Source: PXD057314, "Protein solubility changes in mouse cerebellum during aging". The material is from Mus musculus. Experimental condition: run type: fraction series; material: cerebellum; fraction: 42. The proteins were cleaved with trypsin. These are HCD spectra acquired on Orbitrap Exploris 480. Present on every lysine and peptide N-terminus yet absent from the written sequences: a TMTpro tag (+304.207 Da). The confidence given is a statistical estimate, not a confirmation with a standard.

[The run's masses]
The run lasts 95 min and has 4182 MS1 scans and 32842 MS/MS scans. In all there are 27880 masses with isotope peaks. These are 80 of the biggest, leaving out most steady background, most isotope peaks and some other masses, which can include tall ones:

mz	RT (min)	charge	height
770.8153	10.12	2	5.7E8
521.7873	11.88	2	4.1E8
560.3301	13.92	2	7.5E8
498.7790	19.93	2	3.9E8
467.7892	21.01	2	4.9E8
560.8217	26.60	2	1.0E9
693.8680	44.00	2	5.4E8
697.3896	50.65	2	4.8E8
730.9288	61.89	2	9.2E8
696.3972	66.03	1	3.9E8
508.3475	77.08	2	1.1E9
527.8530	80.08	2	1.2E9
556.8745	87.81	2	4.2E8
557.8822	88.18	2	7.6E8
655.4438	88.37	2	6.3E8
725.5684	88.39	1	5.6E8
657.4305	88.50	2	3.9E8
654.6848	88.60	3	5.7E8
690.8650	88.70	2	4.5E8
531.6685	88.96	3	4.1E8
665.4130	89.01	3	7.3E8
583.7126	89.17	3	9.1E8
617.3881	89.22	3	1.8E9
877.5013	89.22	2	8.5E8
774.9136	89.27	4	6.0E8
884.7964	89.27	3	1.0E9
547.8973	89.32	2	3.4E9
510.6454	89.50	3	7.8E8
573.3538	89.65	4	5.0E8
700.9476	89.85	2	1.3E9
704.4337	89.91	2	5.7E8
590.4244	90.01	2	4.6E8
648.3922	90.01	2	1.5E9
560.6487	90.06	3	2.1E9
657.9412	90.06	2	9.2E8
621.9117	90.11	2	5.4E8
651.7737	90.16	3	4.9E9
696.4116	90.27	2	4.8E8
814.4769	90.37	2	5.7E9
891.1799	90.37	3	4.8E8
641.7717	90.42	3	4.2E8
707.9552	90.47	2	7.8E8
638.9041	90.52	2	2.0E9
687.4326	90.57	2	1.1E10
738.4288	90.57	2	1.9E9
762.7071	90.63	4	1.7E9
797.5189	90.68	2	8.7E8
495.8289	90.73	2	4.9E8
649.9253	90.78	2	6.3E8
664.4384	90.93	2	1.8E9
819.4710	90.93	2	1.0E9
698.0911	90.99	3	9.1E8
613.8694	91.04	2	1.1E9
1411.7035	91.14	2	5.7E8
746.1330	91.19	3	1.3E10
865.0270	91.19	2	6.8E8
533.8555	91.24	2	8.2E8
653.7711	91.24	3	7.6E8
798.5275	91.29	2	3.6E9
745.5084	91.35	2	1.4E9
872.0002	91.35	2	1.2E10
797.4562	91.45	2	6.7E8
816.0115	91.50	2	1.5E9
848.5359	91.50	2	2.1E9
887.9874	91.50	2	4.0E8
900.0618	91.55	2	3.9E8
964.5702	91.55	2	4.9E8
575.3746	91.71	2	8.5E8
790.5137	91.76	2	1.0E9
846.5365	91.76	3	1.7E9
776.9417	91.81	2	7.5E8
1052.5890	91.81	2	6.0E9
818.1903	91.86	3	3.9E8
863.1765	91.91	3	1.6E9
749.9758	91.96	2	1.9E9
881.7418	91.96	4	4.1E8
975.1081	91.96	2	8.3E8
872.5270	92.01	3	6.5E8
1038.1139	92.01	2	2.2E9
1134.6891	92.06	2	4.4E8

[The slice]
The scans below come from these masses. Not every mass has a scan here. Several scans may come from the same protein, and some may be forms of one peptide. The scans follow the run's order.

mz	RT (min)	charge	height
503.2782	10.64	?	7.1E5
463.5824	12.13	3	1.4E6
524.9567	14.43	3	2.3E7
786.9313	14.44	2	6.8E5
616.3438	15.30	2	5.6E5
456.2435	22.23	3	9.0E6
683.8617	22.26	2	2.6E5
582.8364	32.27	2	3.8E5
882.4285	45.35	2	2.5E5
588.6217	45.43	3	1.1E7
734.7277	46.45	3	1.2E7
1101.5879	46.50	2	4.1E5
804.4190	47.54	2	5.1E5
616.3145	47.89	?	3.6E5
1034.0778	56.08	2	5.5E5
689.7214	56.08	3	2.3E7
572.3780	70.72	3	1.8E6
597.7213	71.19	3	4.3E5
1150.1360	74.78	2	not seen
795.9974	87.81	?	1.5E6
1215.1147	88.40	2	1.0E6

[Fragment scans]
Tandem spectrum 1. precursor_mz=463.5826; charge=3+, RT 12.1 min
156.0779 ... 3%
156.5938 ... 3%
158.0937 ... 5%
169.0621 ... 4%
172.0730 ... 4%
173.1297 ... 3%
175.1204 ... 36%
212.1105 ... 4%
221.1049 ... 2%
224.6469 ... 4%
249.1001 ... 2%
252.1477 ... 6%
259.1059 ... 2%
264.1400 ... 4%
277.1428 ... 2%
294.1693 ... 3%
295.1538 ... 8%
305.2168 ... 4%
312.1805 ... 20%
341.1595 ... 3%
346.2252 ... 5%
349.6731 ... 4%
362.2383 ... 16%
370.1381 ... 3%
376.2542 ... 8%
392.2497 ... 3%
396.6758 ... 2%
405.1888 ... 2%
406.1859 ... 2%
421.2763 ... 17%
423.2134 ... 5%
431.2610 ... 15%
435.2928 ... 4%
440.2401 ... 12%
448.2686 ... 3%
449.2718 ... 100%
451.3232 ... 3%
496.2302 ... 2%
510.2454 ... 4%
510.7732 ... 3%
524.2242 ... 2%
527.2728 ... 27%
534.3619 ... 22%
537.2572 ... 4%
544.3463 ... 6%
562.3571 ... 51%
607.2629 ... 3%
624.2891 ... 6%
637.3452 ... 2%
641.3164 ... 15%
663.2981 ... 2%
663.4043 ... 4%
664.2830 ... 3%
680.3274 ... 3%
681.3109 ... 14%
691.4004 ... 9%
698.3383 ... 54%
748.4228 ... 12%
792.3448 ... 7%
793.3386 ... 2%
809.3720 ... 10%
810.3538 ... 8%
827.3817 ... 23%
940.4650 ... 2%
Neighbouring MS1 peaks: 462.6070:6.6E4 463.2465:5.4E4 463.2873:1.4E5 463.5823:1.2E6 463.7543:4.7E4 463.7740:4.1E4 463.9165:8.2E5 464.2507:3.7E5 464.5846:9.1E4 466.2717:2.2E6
Best hit: GSLEGNSQHR
Estimated probability: 0.99
From: FERM, ARHGEF and pleckstrin domain-containing protein 2 (Farp2, Q91VS8)
Annotated peaks: 156.59 is y2++; 158.09 is y1-NH3; 172.07 is internal GN; 175.12 is y1; 212.11 is y3-NH3++; 259.11 is internal GNS; 264.14 is y4++; 294.17 is y2-H2O; 295.15 is y2-NH3; 305.22 is tag ion; 312.18 is y2; 341.16 is y6-NH3++; 349.67 is y6++; 362.24 is b1; 405.19 is y7-H2O++; 421.28 is a2; 423.21 is y3-NH3; 431.26 is b2-H2O; 440.24 is y3; 449.27 is b2; 510.25 is y4-NH3; 527.27 is y4; 534.36 is a3; 544.35 is b3-H2O; 562.36 is b3; 624.29 is y5-NH3; 641.32 is y5; 663.40 is a4; 680.33 is y6-H2O; 681.31 is y6-NH3; 691.40 is b4; 698.34 is y6; 748.42 is b5; 809.37 is y7-H2O; 810.35 is y7-NH3; 827.38 is y7; 940.47 is y8

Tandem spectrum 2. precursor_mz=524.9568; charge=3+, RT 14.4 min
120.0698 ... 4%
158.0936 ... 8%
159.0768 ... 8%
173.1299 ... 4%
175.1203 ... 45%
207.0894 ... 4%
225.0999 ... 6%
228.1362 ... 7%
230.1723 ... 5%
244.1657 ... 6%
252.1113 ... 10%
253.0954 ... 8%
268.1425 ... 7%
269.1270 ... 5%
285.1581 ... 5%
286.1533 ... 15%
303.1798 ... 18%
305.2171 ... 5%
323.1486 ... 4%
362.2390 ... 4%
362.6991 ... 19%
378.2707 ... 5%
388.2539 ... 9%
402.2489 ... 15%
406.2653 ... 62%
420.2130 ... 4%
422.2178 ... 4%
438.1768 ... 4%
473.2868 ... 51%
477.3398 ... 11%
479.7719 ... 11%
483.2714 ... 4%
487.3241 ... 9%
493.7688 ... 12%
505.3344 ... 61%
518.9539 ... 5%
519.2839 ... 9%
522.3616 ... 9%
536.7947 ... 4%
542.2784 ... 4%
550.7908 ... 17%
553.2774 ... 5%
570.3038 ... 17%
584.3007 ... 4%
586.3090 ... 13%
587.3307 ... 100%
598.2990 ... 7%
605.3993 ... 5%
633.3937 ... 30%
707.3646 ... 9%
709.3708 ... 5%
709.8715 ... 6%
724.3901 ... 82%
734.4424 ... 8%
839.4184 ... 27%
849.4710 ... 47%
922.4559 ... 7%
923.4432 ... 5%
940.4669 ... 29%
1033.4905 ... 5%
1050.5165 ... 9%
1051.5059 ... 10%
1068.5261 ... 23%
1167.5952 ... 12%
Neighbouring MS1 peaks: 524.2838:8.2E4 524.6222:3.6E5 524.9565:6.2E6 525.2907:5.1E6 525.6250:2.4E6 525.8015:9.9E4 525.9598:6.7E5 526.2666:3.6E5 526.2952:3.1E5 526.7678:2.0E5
Best hit: TVQTDHNAVQR
Estimated probability: 0.99
From: AP-1 complex subunit gamma-1 (Ap1g1, P22892)
Annotated peaks: 158.09 is y1-NH3; 175.12 is y1; 225.10 is internal DH-CO; 228.14 is internal VQ; 252.11 is internal HN; 253.10 is internal DH; 285.16 is internal NAV; 286.15 is y2-NH3; 303.18 is y2; 305.22 is tag ion; 323.15 is internal HNA; 362.70 is y6++; 378.27 is a1; 402.25 is y3; 406.27 is b1; 420.21 is y7++; 422.22 is internal HNAV; 438.18 is internal DHNA; 473.29 is y4; 477.34 is a2; 487.32 is b2-H2O; 493.77 is b6++; 505.33 is b2; 518.95 is parent-H2O+++; 519.28 is parent-NH3+++; 542.28 is b7-NH3++; 550.79 is b7++; 570.30 is y5-NH3; 584.30 is y10++; 586.31 is b8++; 587.33 is y5; 605.40 is a3; 633.39 is b3; 707.36 is y6-NH3; 724.39 is y6; 734.44 is b4; 839.42 is y7; 849.47 is b5; 922.46 is y8-H2O; 923.44 is y8-NH3; 940.47 is y8; 1050.52 is y9-H2O; 1051.51 is y9-NH3; 1068.53 is y9; 1167.60 is y10

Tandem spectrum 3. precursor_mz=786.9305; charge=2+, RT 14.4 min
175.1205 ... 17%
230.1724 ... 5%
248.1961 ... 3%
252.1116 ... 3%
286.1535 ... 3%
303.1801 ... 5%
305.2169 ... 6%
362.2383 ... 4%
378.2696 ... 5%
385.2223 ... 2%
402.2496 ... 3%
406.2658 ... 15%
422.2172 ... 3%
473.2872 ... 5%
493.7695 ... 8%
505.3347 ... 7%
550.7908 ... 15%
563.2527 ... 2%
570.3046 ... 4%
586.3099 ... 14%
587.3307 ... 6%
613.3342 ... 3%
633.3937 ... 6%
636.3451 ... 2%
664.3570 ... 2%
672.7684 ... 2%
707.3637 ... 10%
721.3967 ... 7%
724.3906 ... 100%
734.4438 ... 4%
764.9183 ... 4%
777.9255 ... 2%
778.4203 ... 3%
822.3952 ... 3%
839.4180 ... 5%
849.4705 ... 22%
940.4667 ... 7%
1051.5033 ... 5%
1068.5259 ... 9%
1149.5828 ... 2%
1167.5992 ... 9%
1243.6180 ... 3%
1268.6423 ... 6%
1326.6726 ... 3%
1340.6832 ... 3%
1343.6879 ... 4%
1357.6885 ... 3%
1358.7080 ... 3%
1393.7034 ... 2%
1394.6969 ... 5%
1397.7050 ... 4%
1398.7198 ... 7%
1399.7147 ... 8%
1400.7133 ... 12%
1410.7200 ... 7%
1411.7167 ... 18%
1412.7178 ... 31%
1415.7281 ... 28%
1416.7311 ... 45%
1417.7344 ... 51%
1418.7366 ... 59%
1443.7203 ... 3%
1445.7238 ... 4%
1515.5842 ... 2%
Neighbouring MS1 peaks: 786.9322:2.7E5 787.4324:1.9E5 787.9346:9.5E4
The same neutral mass as scan 2, in a different charge state and at about the same time. Shared peaks include that scan's y3, y4, y5, y6, y7, y8, y9 and y10.
Best hit: TVQTDHNAVQR
Estimated probability: 0.99
From: AP-1 complex subunit gamma-1 (Ap1g1, P22892)
Annotated peaks: 175.12 is y1; 252.11 is internal HN; 286.15 is y2-NH3; 303.18 is y2; 305.22 is tag ion; 378.27 is a1; 385.22 is y3-NH3; 402.25 is y3; 406.27 is b1; 422.22 is internal HNAV; 473.29 is y4; 493.77 is b6++; 505.33 is b2; 550.79 is b7++; 570.30 is y5-NH3; 586.31 is b8++; 587.33 is y5; 633.39 is b3; 707.36 is y6-NH3; 724.39 is y6; 734.44 is b4; 777.93 is parent-H2O++; 778.42 is parent-NH3++; 822.40 is y7-NH3; 839.42 is y7; 849.47 is b5; 940.47 is y8; 1051.50 is y9-NH3; 1068.53 is y9; 1149.58 is y10-H2O; 1167.60 is y10

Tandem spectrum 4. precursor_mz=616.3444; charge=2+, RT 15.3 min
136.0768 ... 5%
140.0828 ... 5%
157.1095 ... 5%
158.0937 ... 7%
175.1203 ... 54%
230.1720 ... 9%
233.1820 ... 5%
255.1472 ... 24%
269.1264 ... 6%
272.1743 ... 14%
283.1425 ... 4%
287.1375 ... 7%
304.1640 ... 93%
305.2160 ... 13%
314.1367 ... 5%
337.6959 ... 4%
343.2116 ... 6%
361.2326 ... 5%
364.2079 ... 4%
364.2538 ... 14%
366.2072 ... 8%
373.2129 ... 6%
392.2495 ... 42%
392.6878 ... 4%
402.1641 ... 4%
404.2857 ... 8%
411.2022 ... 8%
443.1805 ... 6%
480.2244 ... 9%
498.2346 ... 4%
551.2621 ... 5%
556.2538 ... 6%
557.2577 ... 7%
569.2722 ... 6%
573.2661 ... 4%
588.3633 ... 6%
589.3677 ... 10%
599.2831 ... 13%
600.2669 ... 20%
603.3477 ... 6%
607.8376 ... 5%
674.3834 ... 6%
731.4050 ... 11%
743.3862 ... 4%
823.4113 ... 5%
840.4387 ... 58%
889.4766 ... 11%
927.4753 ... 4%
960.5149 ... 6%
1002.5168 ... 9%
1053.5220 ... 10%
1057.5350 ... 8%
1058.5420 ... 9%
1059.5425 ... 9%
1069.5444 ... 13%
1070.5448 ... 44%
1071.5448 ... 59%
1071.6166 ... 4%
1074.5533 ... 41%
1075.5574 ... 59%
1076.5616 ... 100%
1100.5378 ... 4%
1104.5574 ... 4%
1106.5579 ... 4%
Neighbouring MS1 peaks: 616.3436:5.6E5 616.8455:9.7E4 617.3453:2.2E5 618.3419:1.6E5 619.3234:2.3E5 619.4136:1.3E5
Best hit: SPGGAGASAPR
Estimated probability: 0.99
From: Tripartite motif-containing protein 67 (Trim67, Q505D9)
Annotated peaks: 157.11 is y1-H2O; 158.09 is y1-NH3; 175.12 is y1; 255.15 is y2-NH3; 272.17 is y2; 283.14 is internal PGGA; 287.14 is internal AGAS; 305.22 is tag ion; 343.21 is y3; 364.25 is a1; 392.25 is b1; 411.20 is internal PGGAGA; 603.35 is b4; 674.38 is b5; 731.41 is b6; 743.39 is y9; 823.41 is y10-NH3; 840.44 is y10; 889.48 is b8; 960.51 is b9

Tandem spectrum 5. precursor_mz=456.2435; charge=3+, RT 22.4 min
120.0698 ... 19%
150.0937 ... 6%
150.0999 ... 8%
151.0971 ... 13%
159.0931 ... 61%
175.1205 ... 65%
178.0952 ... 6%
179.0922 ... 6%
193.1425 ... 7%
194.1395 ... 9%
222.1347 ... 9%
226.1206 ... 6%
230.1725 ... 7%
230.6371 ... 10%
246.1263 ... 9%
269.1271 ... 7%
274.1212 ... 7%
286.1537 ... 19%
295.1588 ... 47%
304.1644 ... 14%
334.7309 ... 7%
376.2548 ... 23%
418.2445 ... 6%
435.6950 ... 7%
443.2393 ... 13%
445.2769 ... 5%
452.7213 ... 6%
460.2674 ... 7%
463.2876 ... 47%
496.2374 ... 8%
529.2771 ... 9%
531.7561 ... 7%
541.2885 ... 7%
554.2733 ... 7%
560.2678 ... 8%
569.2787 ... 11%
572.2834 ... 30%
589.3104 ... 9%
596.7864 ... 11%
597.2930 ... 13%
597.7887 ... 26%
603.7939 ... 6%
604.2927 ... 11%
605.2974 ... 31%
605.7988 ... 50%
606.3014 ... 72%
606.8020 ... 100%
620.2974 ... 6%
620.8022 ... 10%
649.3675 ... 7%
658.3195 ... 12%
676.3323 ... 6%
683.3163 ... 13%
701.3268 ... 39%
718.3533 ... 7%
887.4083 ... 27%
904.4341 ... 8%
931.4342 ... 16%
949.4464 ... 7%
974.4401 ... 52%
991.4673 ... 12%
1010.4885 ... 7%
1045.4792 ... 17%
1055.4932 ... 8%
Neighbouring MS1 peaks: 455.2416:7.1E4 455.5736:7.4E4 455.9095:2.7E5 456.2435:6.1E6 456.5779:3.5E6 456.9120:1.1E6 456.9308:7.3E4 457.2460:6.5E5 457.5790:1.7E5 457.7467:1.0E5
Best hit: ASWEERER
Estimated probability: 0.99
From: Nucleoprotein TPR (Tpr, F6ZDS4)
Annotated peaks: 159.09 is Imm-W; 175.12 is y1; 230.64 is y3++; 246.13 is internal SW-CO; 274.12 is internal SW; 286.15 is y2-H2O; 295.16 is y4++; 304.16 is y2; 376.25 is b1; 443.24 is y3-NH3; 445.28 is b2-H2O; 452.72 is y6++; 460.27 is y3; 463.29 is b2; 496.24 is y7++; 572.28 is y4-NH3; 589.31 is y4; 649.37 is b3; 701.33 is y5-NH3; 718.35 is y5; 887.41 is y6-NH3; 904.43 is y6; 974.44 is y7-NH3; 991.47 is y7

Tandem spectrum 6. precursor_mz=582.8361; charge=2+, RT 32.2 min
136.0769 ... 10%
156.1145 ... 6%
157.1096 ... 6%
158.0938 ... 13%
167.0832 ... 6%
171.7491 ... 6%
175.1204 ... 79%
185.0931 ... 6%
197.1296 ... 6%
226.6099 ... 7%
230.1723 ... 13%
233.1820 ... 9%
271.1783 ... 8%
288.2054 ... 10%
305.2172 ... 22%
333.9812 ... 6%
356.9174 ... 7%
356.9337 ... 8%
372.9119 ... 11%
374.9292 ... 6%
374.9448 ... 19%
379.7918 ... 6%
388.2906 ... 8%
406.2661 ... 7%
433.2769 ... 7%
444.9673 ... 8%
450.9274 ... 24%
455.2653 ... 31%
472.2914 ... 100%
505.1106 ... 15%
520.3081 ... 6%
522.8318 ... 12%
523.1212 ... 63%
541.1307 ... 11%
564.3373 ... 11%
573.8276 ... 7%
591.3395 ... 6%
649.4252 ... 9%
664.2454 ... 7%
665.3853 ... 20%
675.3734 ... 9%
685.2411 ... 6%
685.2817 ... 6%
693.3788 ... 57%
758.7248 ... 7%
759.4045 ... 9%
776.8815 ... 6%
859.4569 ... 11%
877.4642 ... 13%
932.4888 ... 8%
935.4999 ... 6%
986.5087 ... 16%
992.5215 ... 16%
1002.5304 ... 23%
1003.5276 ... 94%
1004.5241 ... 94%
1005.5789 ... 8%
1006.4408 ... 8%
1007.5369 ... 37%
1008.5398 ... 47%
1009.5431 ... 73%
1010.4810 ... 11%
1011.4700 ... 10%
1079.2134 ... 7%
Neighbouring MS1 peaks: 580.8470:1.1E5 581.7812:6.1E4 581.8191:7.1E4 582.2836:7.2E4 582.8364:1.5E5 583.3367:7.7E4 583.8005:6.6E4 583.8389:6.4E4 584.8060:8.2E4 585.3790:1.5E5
Best hit: TGTEPSLR
Estimated probability: 0.95
From: Alpha-N-acetylneuraminide alpha-2,8-sialyltransferase (St8sia1, Q64687)
Annotated peaks: 157.11 is y1-H2O; 158.09 is y1-NH3; 175.12 is y1; 271.18 is y2-NH3; 288.21 is y2; 305.22 is tag ion; 406.27 is b1; 455.27 is y4-NH3; 472.29 is y4; 564.34 is b3; 573.83 is parent-H2O++; 665.39 is a4; 675.37 is b4-H2O; 693.38 is b4; 759.40 is y7; 859.46 is b6-H2O; 877.46 is b6

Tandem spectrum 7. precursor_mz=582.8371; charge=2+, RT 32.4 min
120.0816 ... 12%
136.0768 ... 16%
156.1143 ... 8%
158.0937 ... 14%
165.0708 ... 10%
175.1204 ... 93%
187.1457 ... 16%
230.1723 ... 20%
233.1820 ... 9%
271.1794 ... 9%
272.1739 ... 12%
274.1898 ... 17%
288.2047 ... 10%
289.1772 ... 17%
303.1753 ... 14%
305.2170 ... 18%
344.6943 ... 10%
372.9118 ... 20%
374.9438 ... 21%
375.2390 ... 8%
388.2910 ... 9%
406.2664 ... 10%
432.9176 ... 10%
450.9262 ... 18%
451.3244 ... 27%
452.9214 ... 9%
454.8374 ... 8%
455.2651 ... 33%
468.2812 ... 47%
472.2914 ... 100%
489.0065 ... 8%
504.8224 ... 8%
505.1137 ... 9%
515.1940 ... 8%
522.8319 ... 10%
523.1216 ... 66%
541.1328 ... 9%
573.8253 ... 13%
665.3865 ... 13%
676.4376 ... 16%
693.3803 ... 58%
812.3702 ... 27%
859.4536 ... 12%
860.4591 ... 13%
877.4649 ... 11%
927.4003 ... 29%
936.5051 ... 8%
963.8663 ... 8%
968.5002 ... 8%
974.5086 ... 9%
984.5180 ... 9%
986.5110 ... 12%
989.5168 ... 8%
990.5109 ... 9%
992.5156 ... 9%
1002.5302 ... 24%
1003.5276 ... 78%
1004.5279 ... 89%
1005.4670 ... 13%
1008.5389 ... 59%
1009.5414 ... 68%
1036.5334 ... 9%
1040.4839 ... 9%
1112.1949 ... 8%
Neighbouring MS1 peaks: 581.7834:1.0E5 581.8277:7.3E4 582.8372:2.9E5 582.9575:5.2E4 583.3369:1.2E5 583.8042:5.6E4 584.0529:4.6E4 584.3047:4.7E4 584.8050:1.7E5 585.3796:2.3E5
The same precursor as scan 6 and at about the same time. Recurring here: that scan's b1, b4, b6, y1, y2 and y4.
Best hit: TGTEPSLR
Estimated probability: 0.98
From: Alpha-N-acetylneuraminide alpha-2,8-sialyltransferase (St8sia1, Q64687)
Annotated peaks: 158.09 is y1-NH3; 175.12 is y1; 271.18 is y2-NH3; 288.20 is y2; 305.22 is tag ion; 375.24 is y3; 406.27 is b1; 455.27 is y4-NH3; 472.29 is y4; 573.83 is parent-H2O++; 665.39 is a4; 693.38 is b4; 859.45 is b6-H2O; 860.46 is b6-H2O 13C; 877.46 is b6

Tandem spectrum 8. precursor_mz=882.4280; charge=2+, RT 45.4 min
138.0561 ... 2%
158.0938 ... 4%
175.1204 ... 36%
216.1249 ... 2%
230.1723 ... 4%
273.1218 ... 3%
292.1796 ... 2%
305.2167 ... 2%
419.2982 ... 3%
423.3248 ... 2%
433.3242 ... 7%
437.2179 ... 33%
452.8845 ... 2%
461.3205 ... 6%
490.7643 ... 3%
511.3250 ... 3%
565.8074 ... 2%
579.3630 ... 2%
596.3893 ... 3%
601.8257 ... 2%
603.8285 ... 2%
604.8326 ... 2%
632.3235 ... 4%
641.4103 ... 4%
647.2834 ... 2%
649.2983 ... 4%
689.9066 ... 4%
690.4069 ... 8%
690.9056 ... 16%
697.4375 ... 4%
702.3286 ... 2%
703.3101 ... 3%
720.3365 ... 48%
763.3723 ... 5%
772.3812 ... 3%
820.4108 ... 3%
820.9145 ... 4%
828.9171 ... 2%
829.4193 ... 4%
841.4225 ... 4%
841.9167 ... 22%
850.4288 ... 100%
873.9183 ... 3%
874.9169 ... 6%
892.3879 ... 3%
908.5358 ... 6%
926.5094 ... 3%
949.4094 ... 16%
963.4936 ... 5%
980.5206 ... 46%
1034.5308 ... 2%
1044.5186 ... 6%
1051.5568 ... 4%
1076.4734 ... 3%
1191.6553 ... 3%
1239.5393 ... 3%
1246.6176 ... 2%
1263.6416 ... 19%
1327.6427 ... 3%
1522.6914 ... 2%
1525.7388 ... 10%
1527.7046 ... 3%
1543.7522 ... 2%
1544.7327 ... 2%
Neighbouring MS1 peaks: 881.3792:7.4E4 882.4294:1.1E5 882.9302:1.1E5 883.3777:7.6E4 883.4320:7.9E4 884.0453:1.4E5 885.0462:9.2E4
Best hit: RYTM(ox)GDAPDFDR
Estimated probability: 0.99
From: Glutathione S-transferase Mu 1 (Gstm1, P10649)
Annotated peaks: 158.09 is y1-NH3; 175.12 is y1; 273.12 is y2-NH3; 305.22 is tag ion; 433.32 is a1; 437.22 is y3; 461.32 is b1; 596.39 is a2; 649.30 is y5; 697.44 is a3; 702.33 is y6-H2O; 703.31 is y6-NH3; 720.34 is y6; 850.43 is parent-CH4SO++; 873.92 is parent-NH3++; 892.39 is y8; 980.52 is b6-CH4SO; 1044.52 is b6; 1051.56 is b7-CH4SO; 1076.47 is y10-CH4SO; 1239.54 is y11-CH4SO; 1263.64 is b9-CH4SO; 1327.64 is b9; 1525.74 is b11-CH4SO

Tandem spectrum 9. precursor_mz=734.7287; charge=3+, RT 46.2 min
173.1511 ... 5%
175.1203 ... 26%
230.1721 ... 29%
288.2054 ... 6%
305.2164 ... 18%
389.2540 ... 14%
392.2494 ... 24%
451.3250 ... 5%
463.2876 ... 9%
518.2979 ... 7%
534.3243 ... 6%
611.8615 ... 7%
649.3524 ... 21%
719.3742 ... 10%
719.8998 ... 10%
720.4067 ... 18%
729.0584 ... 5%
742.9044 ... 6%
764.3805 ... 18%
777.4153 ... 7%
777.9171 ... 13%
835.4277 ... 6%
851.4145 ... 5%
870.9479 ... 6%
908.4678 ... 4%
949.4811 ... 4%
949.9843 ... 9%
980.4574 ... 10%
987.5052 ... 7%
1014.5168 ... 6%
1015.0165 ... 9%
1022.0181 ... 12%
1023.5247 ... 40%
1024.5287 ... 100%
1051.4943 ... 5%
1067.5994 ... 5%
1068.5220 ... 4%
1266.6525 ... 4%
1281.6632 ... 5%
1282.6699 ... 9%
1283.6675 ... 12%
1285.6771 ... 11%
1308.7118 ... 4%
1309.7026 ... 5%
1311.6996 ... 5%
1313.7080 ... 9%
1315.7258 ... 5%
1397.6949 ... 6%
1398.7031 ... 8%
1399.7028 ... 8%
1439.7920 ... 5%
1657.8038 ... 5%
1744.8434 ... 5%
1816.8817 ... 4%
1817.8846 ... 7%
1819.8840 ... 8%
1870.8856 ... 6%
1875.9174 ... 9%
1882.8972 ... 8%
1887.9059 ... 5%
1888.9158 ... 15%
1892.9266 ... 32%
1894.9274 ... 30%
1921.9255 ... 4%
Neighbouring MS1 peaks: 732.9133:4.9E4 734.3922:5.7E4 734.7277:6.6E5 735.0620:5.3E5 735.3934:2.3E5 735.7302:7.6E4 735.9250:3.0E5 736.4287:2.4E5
Best hit: SAADDSEAKSNELTR
Estimated probability: 0.99
From: Nucleoprotein TPR (Tpr, F6ZDS4)
Annotated peaks: 175.12 is y1; 305.22 is tag ion; 389.25 is y3; 392.25 is b1; 463.29 is b2; 518.30 is y4; 534.32 is b3; 611.86 is y8++; 649.35 is b4; 719.37 is y6; 719.90 is y10++; 729.06 is parent-NH3+++; 764.38 is b5; 777.42 is y11++; 851.41 is b6; 980.46 is b7; 1051.49 is b8

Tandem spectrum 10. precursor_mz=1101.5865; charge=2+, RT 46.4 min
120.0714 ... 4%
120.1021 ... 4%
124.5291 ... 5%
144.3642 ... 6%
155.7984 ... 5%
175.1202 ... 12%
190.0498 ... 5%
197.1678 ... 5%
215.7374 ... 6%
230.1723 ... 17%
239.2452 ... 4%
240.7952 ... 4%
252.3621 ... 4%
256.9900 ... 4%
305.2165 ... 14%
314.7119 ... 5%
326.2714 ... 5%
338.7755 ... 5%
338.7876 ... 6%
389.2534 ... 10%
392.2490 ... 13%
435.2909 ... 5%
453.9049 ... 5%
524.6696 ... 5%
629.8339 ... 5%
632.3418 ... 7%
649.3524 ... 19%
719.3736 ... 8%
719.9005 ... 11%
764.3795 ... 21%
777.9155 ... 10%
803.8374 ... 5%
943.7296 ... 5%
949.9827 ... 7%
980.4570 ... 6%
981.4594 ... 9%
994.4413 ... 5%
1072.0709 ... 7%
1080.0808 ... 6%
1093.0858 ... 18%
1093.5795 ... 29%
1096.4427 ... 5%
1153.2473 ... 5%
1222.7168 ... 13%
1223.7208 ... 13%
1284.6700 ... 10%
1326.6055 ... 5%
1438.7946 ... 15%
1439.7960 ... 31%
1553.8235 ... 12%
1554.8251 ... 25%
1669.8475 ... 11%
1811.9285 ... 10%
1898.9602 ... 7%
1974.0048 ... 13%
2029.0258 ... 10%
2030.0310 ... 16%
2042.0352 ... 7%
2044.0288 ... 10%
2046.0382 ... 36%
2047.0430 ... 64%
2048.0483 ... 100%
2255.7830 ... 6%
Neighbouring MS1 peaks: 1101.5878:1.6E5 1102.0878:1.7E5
Same neutral mass as scan 9, in a different charge state and at about the same time. Recurring here: scan 9's b1, b4, b5, b7, y1, y3, y6 and y10++.
Best hit: SAADDSEAKSNELTR
Estimated probability: 0.99
From: Nucleoprotein TPR (Tpr, F6ZDS4)
Annotated peaks: 175.12 is y1; 305.22 is tag ion; 389.25 is y3; 392.25 is b1; 435.29 is a2; 632.34 is y5; 649.35 is b4; 719.37 is y6; 719.90 is y10++; 764.38 is b5; 980.46 is b7; 1222.72 is y8; 1223.72 is y8 13C; 1438.79 is y10; 1553.82 is y11

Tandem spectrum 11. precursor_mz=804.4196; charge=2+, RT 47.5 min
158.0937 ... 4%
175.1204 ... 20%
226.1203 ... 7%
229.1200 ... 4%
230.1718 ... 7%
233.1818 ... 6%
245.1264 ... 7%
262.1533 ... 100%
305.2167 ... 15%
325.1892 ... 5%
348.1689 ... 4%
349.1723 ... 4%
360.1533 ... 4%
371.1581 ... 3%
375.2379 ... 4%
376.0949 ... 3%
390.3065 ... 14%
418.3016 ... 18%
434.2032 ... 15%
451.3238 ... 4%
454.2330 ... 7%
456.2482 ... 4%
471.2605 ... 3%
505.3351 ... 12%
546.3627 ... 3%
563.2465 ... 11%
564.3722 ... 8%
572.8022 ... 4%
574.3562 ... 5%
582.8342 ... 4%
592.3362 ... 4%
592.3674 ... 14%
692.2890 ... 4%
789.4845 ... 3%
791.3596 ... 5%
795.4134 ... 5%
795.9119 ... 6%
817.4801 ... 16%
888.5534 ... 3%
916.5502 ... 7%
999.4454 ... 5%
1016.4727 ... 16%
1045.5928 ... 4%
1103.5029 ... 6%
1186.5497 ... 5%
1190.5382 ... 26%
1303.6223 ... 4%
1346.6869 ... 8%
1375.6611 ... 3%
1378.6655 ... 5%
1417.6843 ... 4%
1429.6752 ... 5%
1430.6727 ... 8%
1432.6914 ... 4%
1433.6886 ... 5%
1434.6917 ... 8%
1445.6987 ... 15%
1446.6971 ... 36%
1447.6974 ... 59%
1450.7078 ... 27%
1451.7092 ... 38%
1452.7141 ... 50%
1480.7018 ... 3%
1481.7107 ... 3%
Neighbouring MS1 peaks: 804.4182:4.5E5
Best hit: ISSPQVEEGDSR
Estimated probability: 0.99
From: Wee1-like protein kinase (Wee1, P47810)
Annotated peaks: 158.09 is y1-NH3; 175.12 is y1; 226.12 is internal PQ; 229.12 is internal VE; 245.13 is y2-NH3; 262.15 is y2; 305.22 is tag ion; 325.19 is internal PQV; 360.15 is y3-NH3; 390.31 is a1; 418.30 is b1; 434.20 is y4; 454.23 is internal PQVE; 505.34 is b2; 563.25 is y5; 564.37 is a3; 574.36 is b3-H2O; 592.37 is b3; 692.29 is y6; 789.48 is a5; 791.36 is y7; 795.41 is parent-H2O++; 795.91 is parent-NH3++; 817.48 is b5; 888.55 is a6; 916.55 is b6; 999.45 is y9-NH3; 1016.47 is y9; 1045.59 is b7; 1103.50 is y10; 1190.54 is y11; 1346.69 is b10

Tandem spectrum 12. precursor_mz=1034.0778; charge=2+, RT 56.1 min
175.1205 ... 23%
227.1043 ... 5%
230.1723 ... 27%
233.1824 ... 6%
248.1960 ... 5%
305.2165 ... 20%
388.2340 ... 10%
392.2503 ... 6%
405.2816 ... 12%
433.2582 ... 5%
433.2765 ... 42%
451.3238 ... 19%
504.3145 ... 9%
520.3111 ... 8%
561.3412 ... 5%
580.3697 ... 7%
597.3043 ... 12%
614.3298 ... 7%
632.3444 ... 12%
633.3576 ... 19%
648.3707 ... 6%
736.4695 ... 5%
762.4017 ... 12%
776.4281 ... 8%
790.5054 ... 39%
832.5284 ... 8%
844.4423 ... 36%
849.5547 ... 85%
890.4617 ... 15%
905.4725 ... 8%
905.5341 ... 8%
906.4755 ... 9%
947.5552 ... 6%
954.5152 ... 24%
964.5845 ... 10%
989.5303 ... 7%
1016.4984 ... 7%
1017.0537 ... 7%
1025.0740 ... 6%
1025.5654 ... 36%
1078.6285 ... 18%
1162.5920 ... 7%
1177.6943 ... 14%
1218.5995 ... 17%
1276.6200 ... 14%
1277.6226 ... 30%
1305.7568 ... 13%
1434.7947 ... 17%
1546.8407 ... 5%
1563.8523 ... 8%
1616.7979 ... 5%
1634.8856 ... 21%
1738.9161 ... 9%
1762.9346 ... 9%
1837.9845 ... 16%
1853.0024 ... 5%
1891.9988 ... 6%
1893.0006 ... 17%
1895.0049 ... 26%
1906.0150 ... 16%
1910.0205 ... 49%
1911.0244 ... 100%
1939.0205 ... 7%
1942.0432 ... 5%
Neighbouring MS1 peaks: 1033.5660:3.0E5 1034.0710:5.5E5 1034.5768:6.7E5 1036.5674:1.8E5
Best hit: QAEEQVNDLKER
Estimated probability: 0.99
From: Nucleoprotein TPR (Tpr, F6ZDS4)
Annotated peaks: 175.12 is y1; 305.22 is tag ion; 405.28 is a1; 433.28 is b1; 504.31 is b2; 633.36 is b3; 736.47 is y3; 762.40 is b4; 832.53 is y4-NH3; 849.55 is y4; 890.46 is b5; 947.56 is y5-NH3; 964.58 is y5; 989.53 is b6; 1025.07 is parent-H2O++; 1025.57 is parent-NH3++; 1078.63 is y6; 1177.69 is y7; 1218.60 is b8; 1305.76 is y8; 1434.79 is y9; 1563.85 is y10; 1634.89 is y11
Likely interfering peptide: SQQQEQQDPLEK (2+), giving 451.32 is y1; 520.31 is b2; 580.37 is y2; 648.37 is b3; 776.43 is b4; 790.51 is y4; 905.47 is b5; 905.53 is y5; 1276.62 is b8

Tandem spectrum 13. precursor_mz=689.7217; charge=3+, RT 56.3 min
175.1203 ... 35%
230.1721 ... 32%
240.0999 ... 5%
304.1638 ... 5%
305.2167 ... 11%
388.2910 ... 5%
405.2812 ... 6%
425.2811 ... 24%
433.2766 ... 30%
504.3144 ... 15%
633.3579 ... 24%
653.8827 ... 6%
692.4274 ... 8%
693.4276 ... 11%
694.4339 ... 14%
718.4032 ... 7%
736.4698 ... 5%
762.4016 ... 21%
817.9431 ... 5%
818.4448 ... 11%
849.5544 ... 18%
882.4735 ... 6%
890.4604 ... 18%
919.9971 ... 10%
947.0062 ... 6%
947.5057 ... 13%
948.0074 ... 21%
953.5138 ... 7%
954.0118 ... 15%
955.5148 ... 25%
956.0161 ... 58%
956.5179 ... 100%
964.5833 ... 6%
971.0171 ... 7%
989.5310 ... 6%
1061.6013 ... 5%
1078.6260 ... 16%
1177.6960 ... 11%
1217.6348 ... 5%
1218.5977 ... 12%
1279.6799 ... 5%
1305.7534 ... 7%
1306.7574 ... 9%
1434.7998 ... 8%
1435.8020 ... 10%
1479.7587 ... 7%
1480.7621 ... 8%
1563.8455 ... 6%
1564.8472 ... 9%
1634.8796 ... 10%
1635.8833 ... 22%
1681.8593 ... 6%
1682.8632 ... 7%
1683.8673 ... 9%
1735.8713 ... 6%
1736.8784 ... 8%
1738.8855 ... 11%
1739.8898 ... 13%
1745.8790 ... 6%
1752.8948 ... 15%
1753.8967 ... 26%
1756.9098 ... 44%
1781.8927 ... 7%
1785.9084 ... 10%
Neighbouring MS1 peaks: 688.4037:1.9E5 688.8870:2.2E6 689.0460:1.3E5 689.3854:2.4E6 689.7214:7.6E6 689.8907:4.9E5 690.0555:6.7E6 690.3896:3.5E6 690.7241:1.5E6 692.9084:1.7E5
The same neutral mass as scan 12, in a different charge state and at about the same time. Shared peaks include scan 12's y4, y5, y6, y7, y8, y9, y10 and y11.
Best hit: QAEEQVNDLKER
Estimated probability: 0.99
From: Nucleoprotein TPR (Tpr, F6ZDS4)
Annotated peaks: 175.12 is y1; 304.16 is y2; 305.22 is tag ion; 405.28 is a1; 425.28 is y4++; 433.28 is b1; 504.31 is b2; 633.36 is b3; 736.47 is y3; 762.40 is b4; 817.94 is y11++; 849.55 is y4; 890.46 is b5; 964.58 is y5; 989.53 is b6; 1061.60 is y6-NH3; 1078.63 is y6; 1177.70 is y7; 1218.60 is b8; 1305.75 is y8; 1306.76 is y8 13C; 1434.80 is y9; 1435.80 is y9 13C; 1563.85 is y10; 1564.85 is y10 13C; 1634.88 is y11

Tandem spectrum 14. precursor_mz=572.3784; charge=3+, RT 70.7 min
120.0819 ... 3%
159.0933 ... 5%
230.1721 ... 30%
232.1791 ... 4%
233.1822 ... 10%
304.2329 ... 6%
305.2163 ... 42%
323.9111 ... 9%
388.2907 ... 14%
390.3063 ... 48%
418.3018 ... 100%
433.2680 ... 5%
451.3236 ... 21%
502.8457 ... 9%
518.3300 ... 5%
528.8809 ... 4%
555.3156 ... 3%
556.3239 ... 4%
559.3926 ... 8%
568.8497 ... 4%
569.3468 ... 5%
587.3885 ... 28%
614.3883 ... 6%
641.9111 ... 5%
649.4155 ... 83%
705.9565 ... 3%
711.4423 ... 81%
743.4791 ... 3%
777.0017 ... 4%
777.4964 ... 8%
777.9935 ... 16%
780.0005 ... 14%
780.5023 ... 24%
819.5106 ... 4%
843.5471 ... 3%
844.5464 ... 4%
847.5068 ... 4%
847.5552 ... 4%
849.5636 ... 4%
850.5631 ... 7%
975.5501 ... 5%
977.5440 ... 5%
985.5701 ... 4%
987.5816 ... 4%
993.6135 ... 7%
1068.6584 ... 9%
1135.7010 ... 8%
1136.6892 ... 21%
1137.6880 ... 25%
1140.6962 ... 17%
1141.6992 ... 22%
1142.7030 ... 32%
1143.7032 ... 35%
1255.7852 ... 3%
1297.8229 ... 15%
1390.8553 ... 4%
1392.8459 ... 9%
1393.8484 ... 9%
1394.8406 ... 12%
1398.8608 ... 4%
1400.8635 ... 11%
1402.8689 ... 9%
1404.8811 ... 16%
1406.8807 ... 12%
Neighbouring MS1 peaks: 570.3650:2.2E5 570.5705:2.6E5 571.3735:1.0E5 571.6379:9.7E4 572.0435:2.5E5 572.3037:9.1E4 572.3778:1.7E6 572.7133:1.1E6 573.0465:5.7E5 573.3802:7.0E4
Best hit: IPGKPYK
Estimated probability: 0.60
Other candidates: none of these (prob. 0.40)
From: AF4/FMR2 family member 4 (Aff4, Q9ESC8), if the peptide is right
Annotated peaks: 305.22 is tag ion; 390.31 is a1; 418.30 is b1; 451.32 is y1; 502.85 is b4++; 587.39 is internal PGK; 614.39 is y2; 649.42 is y6++; 711.44 is y3; 847.51 is internal PGKPY; 1297.82 is y6

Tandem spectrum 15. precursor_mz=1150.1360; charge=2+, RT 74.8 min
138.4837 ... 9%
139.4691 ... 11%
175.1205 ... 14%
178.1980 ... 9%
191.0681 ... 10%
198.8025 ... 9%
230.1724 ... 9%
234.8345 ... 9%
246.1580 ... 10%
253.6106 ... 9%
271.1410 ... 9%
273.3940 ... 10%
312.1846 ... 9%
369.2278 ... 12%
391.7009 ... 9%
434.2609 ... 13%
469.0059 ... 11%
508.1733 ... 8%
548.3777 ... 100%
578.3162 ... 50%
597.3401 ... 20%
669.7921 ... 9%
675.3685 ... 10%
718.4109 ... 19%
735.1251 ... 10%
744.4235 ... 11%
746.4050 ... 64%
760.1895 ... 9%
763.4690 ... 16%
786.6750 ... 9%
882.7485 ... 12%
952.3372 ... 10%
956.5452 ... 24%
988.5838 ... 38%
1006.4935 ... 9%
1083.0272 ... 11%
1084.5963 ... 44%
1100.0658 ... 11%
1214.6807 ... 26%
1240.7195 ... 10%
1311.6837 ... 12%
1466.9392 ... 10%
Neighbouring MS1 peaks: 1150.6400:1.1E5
Best hit: EGSPAPLEPEPGASQPK
Estimated probability: 0.99
From: Forkhead box protein K2 (Foxk2, Q3UCQ1)
Annotated peaks: 434.26 is b1; 548.38 is y2; 578.32 is b3; 675.37 is b4; 718.41 is a5; 746.41 is b5; 763.47 is y4; 956.55 is b7; 988.58 is y7; 1214.68 is y9; 1311.68 is b10

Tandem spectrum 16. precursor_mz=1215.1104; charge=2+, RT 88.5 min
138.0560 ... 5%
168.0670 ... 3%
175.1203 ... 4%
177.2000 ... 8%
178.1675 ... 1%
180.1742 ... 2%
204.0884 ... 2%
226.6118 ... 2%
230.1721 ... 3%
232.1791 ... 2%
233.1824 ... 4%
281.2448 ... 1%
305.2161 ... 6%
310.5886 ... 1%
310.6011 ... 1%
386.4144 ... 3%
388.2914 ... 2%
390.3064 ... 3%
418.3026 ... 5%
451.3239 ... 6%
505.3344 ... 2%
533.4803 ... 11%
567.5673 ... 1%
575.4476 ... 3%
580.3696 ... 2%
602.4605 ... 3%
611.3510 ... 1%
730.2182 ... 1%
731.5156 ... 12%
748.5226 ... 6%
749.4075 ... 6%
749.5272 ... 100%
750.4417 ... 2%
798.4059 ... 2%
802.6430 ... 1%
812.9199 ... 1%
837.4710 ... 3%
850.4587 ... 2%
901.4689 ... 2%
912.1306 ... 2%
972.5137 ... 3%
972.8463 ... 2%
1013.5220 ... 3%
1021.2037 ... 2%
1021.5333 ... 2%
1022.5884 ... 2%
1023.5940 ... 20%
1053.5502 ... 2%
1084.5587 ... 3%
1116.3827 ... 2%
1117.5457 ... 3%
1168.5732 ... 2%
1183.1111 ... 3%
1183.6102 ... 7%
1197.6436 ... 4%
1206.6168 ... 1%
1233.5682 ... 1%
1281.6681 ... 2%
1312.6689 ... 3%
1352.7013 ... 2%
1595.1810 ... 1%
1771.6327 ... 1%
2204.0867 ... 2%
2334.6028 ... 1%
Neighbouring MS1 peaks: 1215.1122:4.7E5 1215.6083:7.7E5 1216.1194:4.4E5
Best hit: ISEDTYALDSESSM(ox)EK
Estimated probability: 0.90
From: Pescadillo homolog (Pes1, Q9EQ61)
Annotated peaks: 305.22 is tag ion; 390.31 is a1; 418.30 is b1; 451.32 is y1; 505.33 is b2; 580.37 is y2; 749.41 is b4; 750.44 is y4-CH4SO; 837.47 is y5-CH4SO; 850.46 is b5; 901.47 is y5; 1013.52 is b6; 1053.55 is y7-CH4SO; 1084.56 is b7; 1117.55 is y7; 1168.57 is y8-CH4SO; 1183.11 is parent-CH4SO++; 1183.61 is parent-CH4SO++ 13C; 1197.64 is b8; 1281.67 is y9-CH4SO; 1312.67 is b9; 1352.70 is y10-CH4SO

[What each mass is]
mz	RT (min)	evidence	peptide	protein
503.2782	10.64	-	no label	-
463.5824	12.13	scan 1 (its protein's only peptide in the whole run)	GSLEGNSQHR	Farp2 (rests on one peptide)
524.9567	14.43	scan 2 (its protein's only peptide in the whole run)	TVQTDHNAVQR	Ap1g1 (rests on one peptide)
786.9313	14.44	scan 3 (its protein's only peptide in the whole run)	TVQTDHNAVQR	Ap1g1 (rests on one peptide)
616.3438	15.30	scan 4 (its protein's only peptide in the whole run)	SPGGAGASAPR	Trim67 (rests on one peptide)
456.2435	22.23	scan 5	ASWEERER	Tpr
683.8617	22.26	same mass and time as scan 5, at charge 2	ASWEERER	Tpr
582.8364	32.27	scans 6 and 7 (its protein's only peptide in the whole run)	TGTEPSLR	St8sia1 (rests on one peptide)
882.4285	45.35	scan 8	RYTM(ox)GDAPDFDR	Gstm1
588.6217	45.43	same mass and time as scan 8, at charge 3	RYTM(ox)GDAPDFDR	Gstm1
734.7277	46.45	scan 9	SAADDSEAKSNELTR	Tpr
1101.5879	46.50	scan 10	SAADDSEAKSNELTR	Tpr
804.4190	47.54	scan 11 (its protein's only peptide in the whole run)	ISSPQVEEGDSR	Wee1 (rests on one peptide)
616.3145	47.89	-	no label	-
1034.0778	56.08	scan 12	QAEEQVNDLKER	Tpr
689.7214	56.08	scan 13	QAEEQVNDLKER	Tpr
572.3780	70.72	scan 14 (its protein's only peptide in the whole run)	IPGKPYK (uncertain)	Aff4, if the peptide is right (rests on one peptide)
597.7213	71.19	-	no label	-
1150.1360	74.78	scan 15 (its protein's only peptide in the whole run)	EGSPAPLEPEPGASQPK	Foxk2 (rests on one peptide)
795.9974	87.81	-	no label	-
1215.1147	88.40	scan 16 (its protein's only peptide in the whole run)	ISEDTYALDSESSM(ox)EK	Pes1 (rests on one peptide)

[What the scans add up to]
- Scans 5, 9, 10, 12 and 13: 3 peptides of Nucleoprotein TPR (Tpr, F6ZDS4). These scans cover residues 365-379, 1017-1028 and 1203-1210 of its 2431 residues.